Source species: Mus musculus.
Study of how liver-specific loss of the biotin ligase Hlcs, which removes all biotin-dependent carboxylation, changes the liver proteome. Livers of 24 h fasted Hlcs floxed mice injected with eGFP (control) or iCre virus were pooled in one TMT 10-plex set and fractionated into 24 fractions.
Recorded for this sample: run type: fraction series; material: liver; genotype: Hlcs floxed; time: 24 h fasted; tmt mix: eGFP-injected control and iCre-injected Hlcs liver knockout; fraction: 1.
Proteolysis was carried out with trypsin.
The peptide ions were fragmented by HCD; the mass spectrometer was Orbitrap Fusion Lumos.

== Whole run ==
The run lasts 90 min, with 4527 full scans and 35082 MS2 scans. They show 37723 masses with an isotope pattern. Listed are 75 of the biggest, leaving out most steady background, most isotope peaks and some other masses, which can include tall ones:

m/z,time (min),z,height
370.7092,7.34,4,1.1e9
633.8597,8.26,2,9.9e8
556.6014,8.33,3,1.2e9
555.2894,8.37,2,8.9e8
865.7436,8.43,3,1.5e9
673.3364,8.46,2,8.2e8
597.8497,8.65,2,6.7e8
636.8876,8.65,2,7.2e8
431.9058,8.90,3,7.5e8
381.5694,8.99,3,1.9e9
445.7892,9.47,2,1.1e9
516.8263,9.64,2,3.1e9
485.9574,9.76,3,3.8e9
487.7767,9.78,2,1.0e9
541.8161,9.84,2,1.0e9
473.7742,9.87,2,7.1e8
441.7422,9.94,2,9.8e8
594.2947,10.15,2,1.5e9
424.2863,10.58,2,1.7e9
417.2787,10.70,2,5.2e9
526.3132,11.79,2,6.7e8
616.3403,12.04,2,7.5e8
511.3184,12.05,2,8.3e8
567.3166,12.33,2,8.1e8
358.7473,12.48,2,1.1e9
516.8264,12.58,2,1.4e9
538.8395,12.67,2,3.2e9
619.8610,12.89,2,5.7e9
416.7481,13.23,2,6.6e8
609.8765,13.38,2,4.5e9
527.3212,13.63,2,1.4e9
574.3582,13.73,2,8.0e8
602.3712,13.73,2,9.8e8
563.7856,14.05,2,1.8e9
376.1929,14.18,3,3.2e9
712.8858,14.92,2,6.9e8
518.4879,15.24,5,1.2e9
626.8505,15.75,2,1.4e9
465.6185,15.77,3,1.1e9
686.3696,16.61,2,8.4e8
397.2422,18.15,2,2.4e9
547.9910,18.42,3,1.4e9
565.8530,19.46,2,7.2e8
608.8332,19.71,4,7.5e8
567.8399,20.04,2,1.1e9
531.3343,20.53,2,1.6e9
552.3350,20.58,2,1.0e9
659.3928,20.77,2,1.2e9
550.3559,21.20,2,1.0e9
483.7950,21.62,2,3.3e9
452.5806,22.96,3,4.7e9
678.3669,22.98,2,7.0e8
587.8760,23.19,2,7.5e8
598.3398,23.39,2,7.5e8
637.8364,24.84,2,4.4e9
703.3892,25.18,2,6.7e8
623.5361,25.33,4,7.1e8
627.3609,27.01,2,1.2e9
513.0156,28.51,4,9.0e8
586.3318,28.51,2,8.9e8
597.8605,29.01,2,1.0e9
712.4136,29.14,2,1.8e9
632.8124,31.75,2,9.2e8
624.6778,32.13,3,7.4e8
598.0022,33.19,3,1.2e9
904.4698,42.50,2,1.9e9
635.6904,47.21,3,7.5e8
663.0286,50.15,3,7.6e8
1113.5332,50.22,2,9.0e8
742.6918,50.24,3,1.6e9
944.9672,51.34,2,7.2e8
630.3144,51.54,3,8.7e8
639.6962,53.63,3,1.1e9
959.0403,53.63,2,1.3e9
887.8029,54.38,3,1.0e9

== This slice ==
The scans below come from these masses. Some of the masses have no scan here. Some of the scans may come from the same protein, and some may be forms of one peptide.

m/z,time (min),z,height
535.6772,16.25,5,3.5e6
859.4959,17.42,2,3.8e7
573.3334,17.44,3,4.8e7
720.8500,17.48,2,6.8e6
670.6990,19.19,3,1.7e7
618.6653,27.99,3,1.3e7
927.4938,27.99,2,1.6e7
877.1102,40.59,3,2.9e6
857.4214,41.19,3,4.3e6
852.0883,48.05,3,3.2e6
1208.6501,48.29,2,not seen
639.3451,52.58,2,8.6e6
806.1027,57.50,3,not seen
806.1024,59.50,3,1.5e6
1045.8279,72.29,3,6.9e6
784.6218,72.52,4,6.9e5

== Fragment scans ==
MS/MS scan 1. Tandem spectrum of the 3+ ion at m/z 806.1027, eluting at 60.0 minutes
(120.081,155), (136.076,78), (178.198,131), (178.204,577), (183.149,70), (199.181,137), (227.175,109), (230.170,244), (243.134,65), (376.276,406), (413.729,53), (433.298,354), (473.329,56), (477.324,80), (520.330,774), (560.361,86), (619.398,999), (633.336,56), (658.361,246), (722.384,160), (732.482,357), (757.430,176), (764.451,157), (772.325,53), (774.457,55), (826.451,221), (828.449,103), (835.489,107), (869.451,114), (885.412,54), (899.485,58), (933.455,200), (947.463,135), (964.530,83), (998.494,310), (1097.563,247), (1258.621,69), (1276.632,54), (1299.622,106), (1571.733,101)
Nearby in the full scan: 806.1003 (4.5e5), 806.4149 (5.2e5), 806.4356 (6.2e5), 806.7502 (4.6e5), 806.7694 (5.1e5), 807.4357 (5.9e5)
Best candidate: LLEASHAFEVSDTGNLIVSGK[+229.1629], 99%
Assignments: 120.081 (immonium F), 199.181 (a2), 227.175 (b2), 230.170 (whole tag), 243.134 (internal LE), 376.276 (y1), 433.298 (y2), 520.330 (y3), 619.398 (y4), 633.336 (b6-18), 722.384 (b7), 732.482 (y5), 869.451 (b8), 998.494 (b9), 1097.563 (b10), 1299.622 (b12), 1571.733 (b15)

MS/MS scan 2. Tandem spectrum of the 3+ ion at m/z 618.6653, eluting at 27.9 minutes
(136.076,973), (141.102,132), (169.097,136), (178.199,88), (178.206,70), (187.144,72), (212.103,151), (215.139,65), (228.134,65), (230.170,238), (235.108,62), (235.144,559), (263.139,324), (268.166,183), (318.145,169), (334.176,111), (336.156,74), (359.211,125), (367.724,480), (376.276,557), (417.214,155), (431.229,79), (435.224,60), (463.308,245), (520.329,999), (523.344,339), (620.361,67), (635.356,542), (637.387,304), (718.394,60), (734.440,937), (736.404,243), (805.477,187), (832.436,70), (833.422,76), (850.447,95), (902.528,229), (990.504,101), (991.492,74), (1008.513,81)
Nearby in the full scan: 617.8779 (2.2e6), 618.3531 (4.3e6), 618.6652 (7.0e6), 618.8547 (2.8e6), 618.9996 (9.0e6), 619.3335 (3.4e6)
Best candidate: VYATILNAGTNTDGSK[+229.1629], 99%
Assignments: 136.076 (immonium Y), 187.144 (internal TI-28), 215.139 (internal TI), 228.134 (internal LN), 230.170 (whole tag), 235.108 (internal YA), 235.144 (a2), 263.139 (b2), 318.145 (internal YAT-18), 334.176 (b3), 336.156 (internal YAT), 376.276 (y1), 417.214 (b4-18), 435.224 (b4), 463.308 (y2), 520.329 (y3), 635.356 (y4), 718.394 (y5-18), 736.404 (y5), 832.436 (y6-18), 833.422 (y6-17), 850.447 (y6), 990.504 (y8-18), 991.492 (y8-17), 1008.513 (y8)

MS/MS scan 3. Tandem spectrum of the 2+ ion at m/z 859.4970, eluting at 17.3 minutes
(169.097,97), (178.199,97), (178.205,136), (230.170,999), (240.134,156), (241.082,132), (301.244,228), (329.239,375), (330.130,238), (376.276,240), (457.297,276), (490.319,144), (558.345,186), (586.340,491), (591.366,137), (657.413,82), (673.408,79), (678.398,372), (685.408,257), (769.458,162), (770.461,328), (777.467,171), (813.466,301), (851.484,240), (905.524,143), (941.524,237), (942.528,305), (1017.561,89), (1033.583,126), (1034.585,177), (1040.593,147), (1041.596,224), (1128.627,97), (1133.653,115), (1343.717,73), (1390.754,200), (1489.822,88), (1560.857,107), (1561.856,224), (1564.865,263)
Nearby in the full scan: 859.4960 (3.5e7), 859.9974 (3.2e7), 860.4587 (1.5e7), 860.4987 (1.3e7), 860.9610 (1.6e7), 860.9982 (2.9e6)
Best candidate: [+229.1629]-VQEVQQVSTNK[+229.1629], 99%
Assignments: 230.170 (whole tag), 301.244 (a1), 329.239 (b1), 376.276 (y1), 457.297 (b2), 490.319 (y2), 558.345 (a3), 586.340 (b3), 591.366 (y3), 657.413 (a4), 678.398 (y4), 685.408 (b4), 777.467 (y5), 813.466 (b5), 905.524 (y6), 941.524 (b6), 1033.583 (y7), 1040.593 (b7)

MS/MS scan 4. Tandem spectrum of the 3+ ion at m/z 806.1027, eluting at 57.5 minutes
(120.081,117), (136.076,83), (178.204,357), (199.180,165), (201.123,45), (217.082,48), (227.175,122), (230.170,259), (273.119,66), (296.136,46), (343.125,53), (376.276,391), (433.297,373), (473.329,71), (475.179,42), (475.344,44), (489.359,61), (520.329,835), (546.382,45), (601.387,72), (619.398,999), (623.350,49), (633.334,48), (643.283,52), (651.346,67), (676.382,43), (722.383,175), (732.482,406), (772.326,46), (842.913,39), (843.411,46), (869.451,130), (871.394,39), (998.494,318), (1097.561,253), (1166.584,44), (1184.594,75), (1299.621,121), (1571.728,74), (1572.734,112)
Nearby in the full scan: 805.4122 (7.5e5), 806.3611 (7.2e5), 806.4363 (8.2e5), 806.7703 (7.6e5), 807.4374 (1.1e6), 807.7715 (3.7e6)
Same precursor as scan 1, but 3 min earlier. Shared peaks include scan 1's b10, b12, b15, y1, y2, y3, y4 and y5.
Best candidate: LLEASHAFEVSDTGNLIVSGK[+229.1629], 99%
Assignments: 120.081 (immonium F), 199.180 (a2), 217.082 (internal DT), 227.175 (b2), 230.170 (whole tag), 273.119 (internal TGN), 296.136 (internal ASH), 376.276 (y1), 433.297 (y2), 520.329 (y3), 601.387 (y4-18), 619.398 (y4), 623.350 (a6), 633.334 (b6-18), 651.346 (b6), 722.383 (b7), 732.482 (y5), 842.913 (b16^2+), 843.411 (b16^2+ iso1), 869.451 (b8), 998.494 (b9), 1097.561 (b10), 1166.584 (b11-18), 1184.594 (b11), 1299.621 (b12), 1571.728 (b15), 1572.734 (b15 iso1)

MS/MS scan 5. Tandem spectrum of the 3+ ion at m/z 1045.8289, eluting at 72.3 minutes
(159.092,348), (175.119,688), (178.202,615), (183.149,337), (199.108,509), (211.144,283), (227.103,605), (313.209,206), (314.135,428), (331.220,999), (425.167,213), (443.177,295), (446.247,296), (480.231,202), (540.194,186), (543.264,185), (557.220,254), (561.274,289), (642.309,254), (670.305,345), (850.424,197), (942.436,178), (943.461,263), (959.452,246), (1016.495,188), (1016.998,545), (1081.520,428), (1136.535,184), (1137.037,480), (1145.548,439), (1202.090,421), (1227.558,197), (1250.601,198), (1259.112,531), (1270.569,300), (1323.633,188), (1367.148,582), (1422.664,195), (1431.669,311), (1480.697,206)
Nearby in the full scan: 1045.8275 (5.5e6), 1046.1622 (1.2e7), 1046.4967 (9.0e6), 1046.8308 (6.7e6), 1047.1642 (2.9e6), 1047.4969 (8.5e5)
Best candidate: LPESENLQEFWANLIGGVDM[+15.9949]VTDDDRR, 55%
Assignments: 159.092 (immonium W), 175.119 (y1), 183.149 (a2), 211.144 (b2), 313.209 (y2-18), 314.135 (internal PES), 331.220 (y2), 443.177 (internal PESE), 446.247 (y3), 543.264 (y4-18), 557.220 (internal PESEN), 561.274 (y4), 642.309 (a6), 670.305 (b6), 959.452 (y8-64)

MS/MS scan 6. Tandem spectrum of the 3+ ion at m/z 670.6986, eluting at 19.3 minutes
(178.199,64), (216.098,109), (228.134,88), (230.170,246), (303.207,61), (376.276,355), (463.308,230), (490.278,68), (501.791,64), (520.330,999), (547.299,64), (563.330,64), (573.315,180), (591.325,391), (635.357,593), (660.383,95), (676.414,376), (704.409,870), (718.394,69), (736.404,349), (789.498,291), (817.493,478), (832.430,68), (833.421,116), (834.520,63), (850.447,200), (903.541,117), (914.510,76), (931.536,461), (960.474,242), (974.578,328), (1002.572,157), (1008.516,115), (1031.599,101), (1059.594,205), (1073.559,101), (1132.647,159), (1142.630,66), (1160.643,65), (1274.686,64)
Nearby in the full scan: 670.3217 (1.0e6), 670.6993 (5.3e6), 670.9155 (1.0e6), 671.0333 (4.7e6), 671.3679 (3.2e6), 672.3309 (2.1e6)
Against scan 2, the neutral mass is about 156.10 Da heavier. The peaks in common include that scan's y1, y2, y3, y4, y5, y6 and y8. Shifted by that mass: scan 2's b3 to 490.278 (b4 here), b4 to 591.325 (b5 here).
Best candidate: RVYATILNAGTNTDGSK[+229.1629], 99%
Assignments: 216.098 (internal TN), 228.134 (internal LN), 230.170 (whole tag), 376.276 (y1), 463.308 (y2), 490.278 (b4), 501.791 (b9^2+), 520.330 (y3), 563.330 (a5), 573.315 (b5-18), 591.325 (b5), 635.357 (y4), 676.414 (a6), 704.409 (b6), 718.394 (y5-18), 736.404 (y5), 789.498 (a7), 817.493 (b7), 832.430 (y6-18), 833.421 (y6-17), 850.447 (y6), 903.541 (a8), 914.510 (b8-17), 931.536 (b8), 974.578 (a9), 1002.572 (b9), 1008.516 (y8), 1031.599 (a10), 1059.594 (b10), 1132.647 (a11), 1142.630 (b11-18), 1160.643 (b11), 1274.686 (b12)

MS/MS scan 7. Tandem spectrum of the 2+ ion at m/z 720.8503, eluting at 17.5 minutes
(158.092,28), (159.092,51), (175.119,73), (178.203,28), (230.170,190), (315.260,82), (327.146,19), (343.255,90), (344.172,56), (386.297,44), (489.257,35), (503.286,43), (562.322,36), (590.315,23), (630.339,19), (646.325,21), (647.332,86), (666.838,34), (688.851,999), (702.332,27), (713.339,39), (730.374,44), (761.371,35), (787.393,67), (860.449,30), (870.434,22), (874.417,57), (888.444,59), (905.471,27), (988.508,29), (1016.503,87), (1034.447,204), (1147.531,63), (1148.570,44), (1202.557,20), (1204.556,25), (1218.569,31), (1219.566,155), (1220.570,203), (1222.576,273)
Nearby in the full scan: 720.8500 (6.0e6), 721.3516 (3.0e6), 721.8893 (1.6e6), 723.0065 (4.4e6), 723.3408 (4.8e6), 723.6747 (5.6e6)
Best candidate: [+229.1629]-IC[+57.0215]SGM[+15.9949]GTQWR, 85%
Assignments: 158.092 (y1-17), 159.092 (immonium W), 175.119 (y1), 230.170 (whole tag), 315.260 (a1), 343.255 (b1), 344.172 (y2-17), 489.257 (y3), 503.286 (b2), 562.322 (a3), 590.315 (b3), 688.851 (precursor-64^2+), 730.374 (b5-64), 787.393 (b6-64), 874.417 (y8-64), 888.444 (b7-64), 1016.503 (b8-64), 1034.447 (y9-64)

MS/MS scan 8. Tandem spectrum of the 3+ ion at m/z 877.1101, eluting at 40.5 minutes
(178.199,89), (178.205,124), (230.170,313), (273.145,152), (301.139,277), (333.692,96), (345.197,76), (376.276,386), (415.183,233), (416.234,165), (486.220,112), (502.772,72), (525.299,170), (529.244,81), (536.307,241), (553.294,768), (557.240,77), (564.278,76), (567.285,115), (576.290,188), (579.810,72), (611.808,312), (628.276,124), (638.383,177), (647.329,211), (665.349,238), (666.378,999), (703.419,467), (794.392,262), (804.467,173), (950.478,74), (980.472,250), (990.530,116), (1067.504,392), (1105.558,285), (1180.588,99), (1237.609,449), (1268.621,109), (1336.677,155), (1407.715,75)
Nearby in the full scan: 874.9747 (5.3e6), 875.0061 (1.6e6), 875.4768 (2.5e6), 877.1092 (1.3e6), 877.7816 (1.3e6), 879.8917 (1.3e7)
Best candidate: [+229.1629]-DAHLPPGSM[+15.9949]AAVGLSWEEC[+57.0215]K[+229.1629], 99%
Assignments: 230.170 (whole tag), 333.692 (b4^2+), 345.197 (b1), 376.276 (y1), 416.234 (b2), 502.772 (b8^2+), 525.299 (a3), 536.307 (y2), 553.294 (b3), 557.240 (internal PPGSM[+15.9949]A), 567.285 (b9-18^2+), 576.290 (b9^2+), 611.808 (b10^2+), 638.383 (a4), 647.329 (b11^2+), 665.349 (y3), 666.378 (b4), 794.392 (y4), 980.472 (y5), 1067.504 (y6), 1180.588 (y7), 1237.609 (y8), 1336.677 (y9), 1407.715 (y10)

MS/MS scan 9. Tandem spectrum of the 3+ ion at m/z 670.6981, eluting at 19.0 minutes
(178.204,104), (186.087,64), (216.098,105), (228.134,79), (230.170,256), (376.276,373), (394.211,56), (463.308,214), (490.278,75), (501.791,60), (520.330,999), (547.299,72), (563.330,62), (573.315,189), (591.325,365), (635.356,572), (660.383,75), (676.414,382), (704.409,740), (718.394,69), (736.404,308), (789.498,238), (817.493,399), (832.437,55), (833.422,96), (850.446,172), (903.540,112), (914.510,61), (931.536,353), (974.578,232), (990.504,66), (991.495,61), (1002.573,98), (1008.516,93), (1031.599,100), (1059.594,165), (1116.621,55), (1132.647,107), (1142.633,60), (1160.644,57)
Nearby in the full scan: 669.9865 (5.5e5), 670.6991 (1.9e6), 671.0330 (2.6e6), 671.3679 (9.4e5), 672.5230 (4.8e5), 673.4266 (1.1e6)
The same precursor as scan 6 and at about the same time. Recurring here: scan 6's b11, y1, y2, y3, y4, y5, y6 and y8.
Best candidate: RVYATILNAGTNTDGSK[+229.1629], 99%
Assignments: 186.087 (internal NA), 216.098 (internal TN), 228.134 (internal LN), 230.170 (whole tag), 376.276 (y1), 463.308 (y2), 490.278 (b4), 501.791 (b9^2+), 520.330 (y3), 563.330 (a5), 573.315 (b5-18), 591.325 (b5), 635.356 (y4), 676.414 (a6), 704.409 (b6), 718.394 (y5-18), 736.404 (y5), 789.498 (a7), 817.493 (b7), 832.437 (y6-18), 833.422 (y6-17), 850.446 (y6), 903.540 (a8), 914.510 (b8-17), 931.536 (b8), 974.578 (a9), 990.504 (y8-18), 991.495 (y8-17), 1002.573 (b9), 1008.516 (y8), 1031.599 (a10), 1059.594 (b10), 1132.647 (a11), 1142.633 (b11-18), 1160.644 (b11)

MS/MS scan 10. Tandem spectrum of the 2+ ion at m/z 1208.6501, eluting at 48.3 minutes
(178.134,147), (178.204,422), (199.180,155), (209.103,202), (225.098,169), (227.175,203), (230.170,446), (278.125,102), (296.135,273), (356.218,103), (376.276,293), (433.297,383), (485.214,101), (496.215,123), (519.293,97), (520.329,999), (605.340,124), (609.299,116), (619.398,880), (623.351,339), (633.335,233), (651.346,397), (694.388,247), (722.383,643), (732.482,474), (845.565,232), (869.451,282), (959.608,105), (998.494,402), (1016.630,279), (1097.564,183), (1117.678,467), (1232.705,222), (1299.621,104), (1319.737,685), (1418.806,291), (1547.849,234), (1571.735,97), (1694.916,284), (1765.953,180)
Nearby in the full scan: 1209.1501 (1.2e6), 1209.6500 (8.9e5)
The same neutral mass as scan 1, in a different charge state, but 12 min earlier. The peaks in common include that scan's b10, b12, b15, y1, y2, y3, y4 and y5.
Best candidate: LLEASHAFEVSDTGNLIVSGK[+229.1629], 99%
Assignments: 199.180 (a2), 209.103 (internal HA), 225.098 (internal SH), 227.175 (b2), 230.170 (whole tag), 278.125 (internal ASH-18), 296.135 (internal ASH), 356.218 (b3), 376.276 (y1), 433.297 (y2), 485.214 (internal HAFE), 520.329 (y3), 619.398 (y4), 623.351 (a6), 633.335 (b6-18), 651.346 (b6), 694.388 (a7), 722.383 (b7), 732.482 (y5), 845.565 (y6), 869.451 (b8), 959.608 (y7), 998.494 (b9), 1016.630 (y8), 1097.564 (b10), 1117.678 (y9), 1232.705 (y10), 1299.621 (b12), 1319.737 (y11), 1418.806 (y12), 1547.849 (y13), 1571.735 (b15), 1694.916 (y14), 1765.953 (y15)

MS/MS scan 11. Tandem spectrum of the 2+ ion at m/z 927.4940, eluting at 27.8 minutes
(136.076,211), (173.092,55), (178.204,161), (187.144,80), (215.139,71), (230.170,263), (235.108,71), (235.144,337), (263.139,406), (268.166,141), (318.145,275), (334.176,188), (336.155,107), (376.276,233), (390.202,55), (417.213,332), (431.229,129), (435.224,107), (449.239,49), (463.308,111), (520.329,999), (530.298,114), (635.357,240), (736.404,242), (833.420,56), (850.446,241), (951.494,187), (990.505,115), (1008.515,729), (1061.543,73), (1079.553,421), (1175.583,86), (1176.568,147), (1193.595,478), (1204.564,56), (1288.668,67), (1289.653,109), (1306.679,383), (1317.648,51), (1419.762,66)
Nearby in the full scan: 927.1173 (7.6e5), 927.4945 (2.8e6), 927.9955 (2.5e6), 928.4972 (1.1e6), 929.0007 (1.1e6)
The same neutral mass as scan 2, at another charge and at about the same time. Recurring here: scan 2's b4, y1, y2, y3, y4, y5, y6 and y8.
Best candidate: VYATILNAGTNTDGSK[+229.1629], 99%
Assignments: 136.076 (immonium Y), 173.092 (internal AT), 187.144 (internal TI-28), 215.139 (internal TI), 230.170 (whole tag), 235.108 (internal YA), 235.144 (a2), 263.139 (b2), 318.145 (internal YAT-18), 334.176 (b3), 336.155 (internal YAT), 376.276 (y1), 417.213 (b4-18), 435.224 (b4), 449.239 (internal YATI), 463.308 (y2), 520.329 (y3), 530.298 (b5-18), 635.357 (y4), 736.404 (y5), 833.420 (y6-17), 850.446 (y6), 951.494 (y7), 990.505 (y8-18), 1008.515 (y8), 1061.543 (y9-18), 1079.553 (y9), 1175.583 (y10-18), 1176.568 (y10-17), 1193.595 (y10), 1288.668 (y11-18), 1289.653 (y11-17), 1306.679 (y11), 1419.762 (y12)

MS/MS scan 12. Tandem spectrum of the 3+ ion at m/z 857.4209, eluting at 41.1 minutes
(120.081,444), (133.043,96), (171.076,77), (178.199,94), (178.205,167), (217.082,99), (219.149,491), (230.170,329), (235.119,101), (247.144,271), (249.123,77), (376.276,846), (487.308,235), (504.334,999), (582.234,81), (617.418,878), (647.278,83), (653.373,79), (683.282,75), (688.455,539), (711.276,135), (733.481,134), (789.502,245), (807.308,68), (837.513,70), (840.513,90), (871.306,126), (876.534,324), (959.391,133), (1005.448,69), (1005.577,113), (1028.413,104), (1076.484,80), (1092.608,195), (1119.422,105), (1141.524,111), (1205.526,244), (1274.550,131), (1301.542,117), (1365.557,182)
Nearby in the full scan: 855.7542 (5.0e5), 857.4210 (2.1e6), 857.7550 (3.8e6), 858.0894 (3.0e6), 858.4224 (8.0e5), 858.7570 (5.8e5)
Best candidate: FVFTPHM[+15.9949]EAEC[+57.0215]LSESTALQK[+229.1629], 95%
Assignments: 120.081 (immonium F), 133.043 (immonium C(cam)), 217.082 (internal SE), 219.149 (a2), 230.170 (whole tag), 235.119 (internal PH), 247.144 (b2), 249.123 (internal FT), 376.276 (y1), 487.308 (y2-17), 504.334 (y2), 582.234 (internal PHM[+15.9949]EA), 617.418 (y3), 683.282 (b11^2+), 688.455 (y4), 711.276 (internal PHM[+15.9949]EAE), 789.502 (y5), 876.534 (y6), 1005.448 (b8), 1005.577 (y7), 1076.484 (b9), 1092.608 (y8), 1141.524 (b10-64), 1205.526 (b10), 1365.557 (b11)

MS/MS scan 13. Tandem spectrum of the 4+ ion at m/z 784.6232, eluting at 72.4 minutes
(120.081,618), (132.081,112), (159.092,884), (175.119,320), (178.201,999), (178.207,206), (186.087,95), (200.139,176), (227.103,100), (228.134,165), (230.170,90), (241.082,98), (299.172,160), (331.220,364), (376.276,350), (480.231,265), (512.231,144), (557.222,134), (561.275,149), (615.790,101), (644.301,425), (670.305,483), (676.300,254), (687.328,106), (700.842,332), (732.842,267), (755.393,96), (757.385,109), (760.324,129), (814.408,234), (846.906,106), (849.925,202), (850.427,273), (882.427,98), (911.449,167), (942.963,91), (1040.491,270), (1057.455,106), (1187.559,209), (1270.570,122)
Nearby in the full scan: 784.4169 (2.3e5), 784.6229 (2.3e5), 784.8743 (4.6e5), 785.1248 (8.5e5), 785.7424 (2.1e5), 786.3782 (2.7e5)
Best candidate: LPESENLQEFWANLIGGVDM[+15.9949]VTDDDRR, 90%
Assignments: 120.081 (immonium F), 159.092 (immonium W), 175.119 (y1), 186.087 (internal AN), 200.139 (internal NL-28), 227.103 (internal PE), 228.134 (internal NL), 299.172 (internal ANL), 331.220 (y2), 480.231 (y8-64^2+), 512.231 (y8^2+), 557.222 (internal PESEN), 561.275 (y4), 670.305 (b6), 676.300 (y5), 700.842 (y13-64^2+), 732.842 (y13^2+), 760.324 (y6-17), 911.449 (b8), 1040.491 (b9), 1187.559 (b10)

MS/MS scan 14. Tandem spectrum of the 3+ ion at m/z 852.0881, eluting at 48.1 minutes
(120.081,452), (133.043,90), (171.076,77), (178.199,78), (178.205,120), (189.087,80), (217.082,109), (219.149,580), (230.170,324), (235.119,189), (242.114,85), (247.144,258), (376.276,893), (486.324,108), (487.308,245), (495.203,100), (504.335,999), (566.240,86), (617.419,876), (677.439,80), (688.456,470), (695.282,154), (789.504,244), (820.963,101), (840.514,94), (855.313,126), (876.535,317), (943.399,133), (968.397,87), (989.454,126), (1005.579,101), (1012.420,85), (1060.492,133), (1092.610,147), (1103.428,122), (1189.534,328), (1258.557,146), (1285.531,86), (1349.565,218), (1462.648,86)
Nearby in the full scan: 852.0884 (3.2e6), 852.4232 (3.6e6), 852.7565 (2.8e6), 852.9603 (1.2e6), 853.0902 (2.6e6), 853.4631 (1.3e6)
Against scan 12, the neutral mass is about 16.00 Da lighter. The peaks in common include scan 12's y1, y2, y3, y4, y5, y6, y7 and y8. Shifted by that mass: scan 12's b8 to 989.454, b9 to 1060.492, b10 to 1189.534, b11 to 1349.565.
Best candidate: FVFTPHMEAEC[+57.0215]LSESTALQK[+229.1629], 99%
Assignments: 120.081 (immonium F), 133.043 (immonium C(cam)), 171.076 (internal ST-18), 189.087 (internal ST), 217.082 (internal SE), 219.149 (a2), 230.170 (whole tag), 235.119 (internal PH), 247.144 (b2), 376.276 (y1), 486.324 (y2-18), 487.308 (y2-17), 495.203 (internal PHME), 504.335 (y2), 566.240 (internal PHMEA), 617.419 (y3), 688.456 (y4), 695.282 (internal PHMEAE), 789.504 (y5), 876.535 (y6), 989.454 (b8), 1005.579 (y7), 1060.492 (b9), 1092.610 (y8), 1189.534 (b10), 1349.565 (b11), 1462.648 (b12)

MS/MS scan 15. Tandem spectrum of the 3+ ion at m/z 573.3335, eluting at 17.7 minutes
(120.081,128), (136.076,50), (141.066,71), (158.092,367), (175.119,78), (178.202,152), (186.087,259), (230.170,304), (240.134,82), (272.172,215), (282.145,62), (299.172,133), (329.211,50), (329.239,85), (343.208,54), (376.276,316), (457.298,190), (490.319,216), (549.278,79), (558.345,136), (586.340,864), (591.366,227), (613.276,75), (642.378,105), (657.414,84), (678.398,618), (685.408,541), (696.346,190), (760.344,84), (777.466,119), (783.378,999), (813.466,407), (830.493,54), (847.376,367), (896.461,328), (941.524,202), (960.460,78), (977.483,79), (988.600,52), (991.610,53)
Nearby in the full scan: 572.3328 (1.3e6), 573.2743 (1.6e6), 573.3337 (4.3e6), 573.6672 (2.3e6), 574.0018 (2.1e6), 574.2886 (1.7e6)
The same neutral mass as scan 3, at another charge and at about the same time. Recurring here: scan 3's b4, b5, b6, y1, y2, y3, y4 and y5.
Best candidate: [+229.1629]-VQEVQQVSTNK[+229.1629], 99%
Assignments: 230.170 (whole tag), 329.239 (b1), 376.276 (y1), 457.298 (b2), 490.319 (y2), 558.345 (a3), 586.340 (b3), 591.366 (y3), 657.414 (a4), 678.398 (y4), 685.408 (b4), 777.466 (y5), 813.466 (b5), 941.524 (b6)

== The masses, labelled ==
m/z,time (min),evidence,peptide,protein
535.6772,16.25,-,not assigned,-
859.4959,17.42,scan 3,[+229.1629]-VQEVQQVSTNK[+229.1629],Fasn
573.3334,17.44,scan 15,[+229.1629]-VQEVQQVSTNK[+229.1629],Fasn
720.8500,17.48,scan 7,[+229.1629]-IC[+57.0215]SGM[+15.9949]GTQWR,Fasn
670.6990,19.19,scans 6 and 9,RVYATILNAGTNTDGSK[+229.1629],Fasn
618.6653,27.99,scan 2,VYATILNAGTNTDGSK[+229.1629],Fasn
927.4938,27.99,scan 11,VYATILNAGTNTDGSK[+229.1629],Fasn
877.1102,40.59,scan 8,[+229.1629]-DAHLPPGSM[+15.9949]AAVGLSWEEC[+57.0215]K[+229.1629],Fasn
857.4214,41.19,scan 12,FVFTPHM[+15.9949]EAEC[+57.0215]LSESTALQK[+229.1629],Fasn
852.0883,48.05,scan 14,FVFTPHMEAEC[+57.0215]LSESTALQK[+229.1629],Fasn
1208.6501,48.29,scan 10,LLEASHAFEVSDTGNLIVSGK[+229.1629],Fasn
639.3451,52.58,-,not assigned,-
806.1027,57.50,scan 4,LLEASHAFEVSDTGNLIVSGK[+229.1629],Fasn
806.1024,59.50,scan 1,LLEASHAFEVSDTGNLIVSGK[+229.1629],Fasn
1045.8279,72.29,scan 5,LPESENLQEFWANLIGGVDM[+15.9949]VTDDDRR (uncertain),"Fasn, if the peptide is right"
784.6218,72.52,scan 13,LPESENLQEFWANLIGGVDM[+15.9949]VTDDDRR,Fasn

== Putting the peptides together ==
- Scans 1, 2, 3, 4, 6, 7, 8, 9, 10, 11, 12, 13, 14 and 15: 8 peptides of Fatty acid synthase (Fasn, P19096). These scans cover residues 13-39, 241-257, 479-489, 495-504, 612-631, 937-957 and 1118-1137 of its 2504 residues. Scan 5 may belong here too.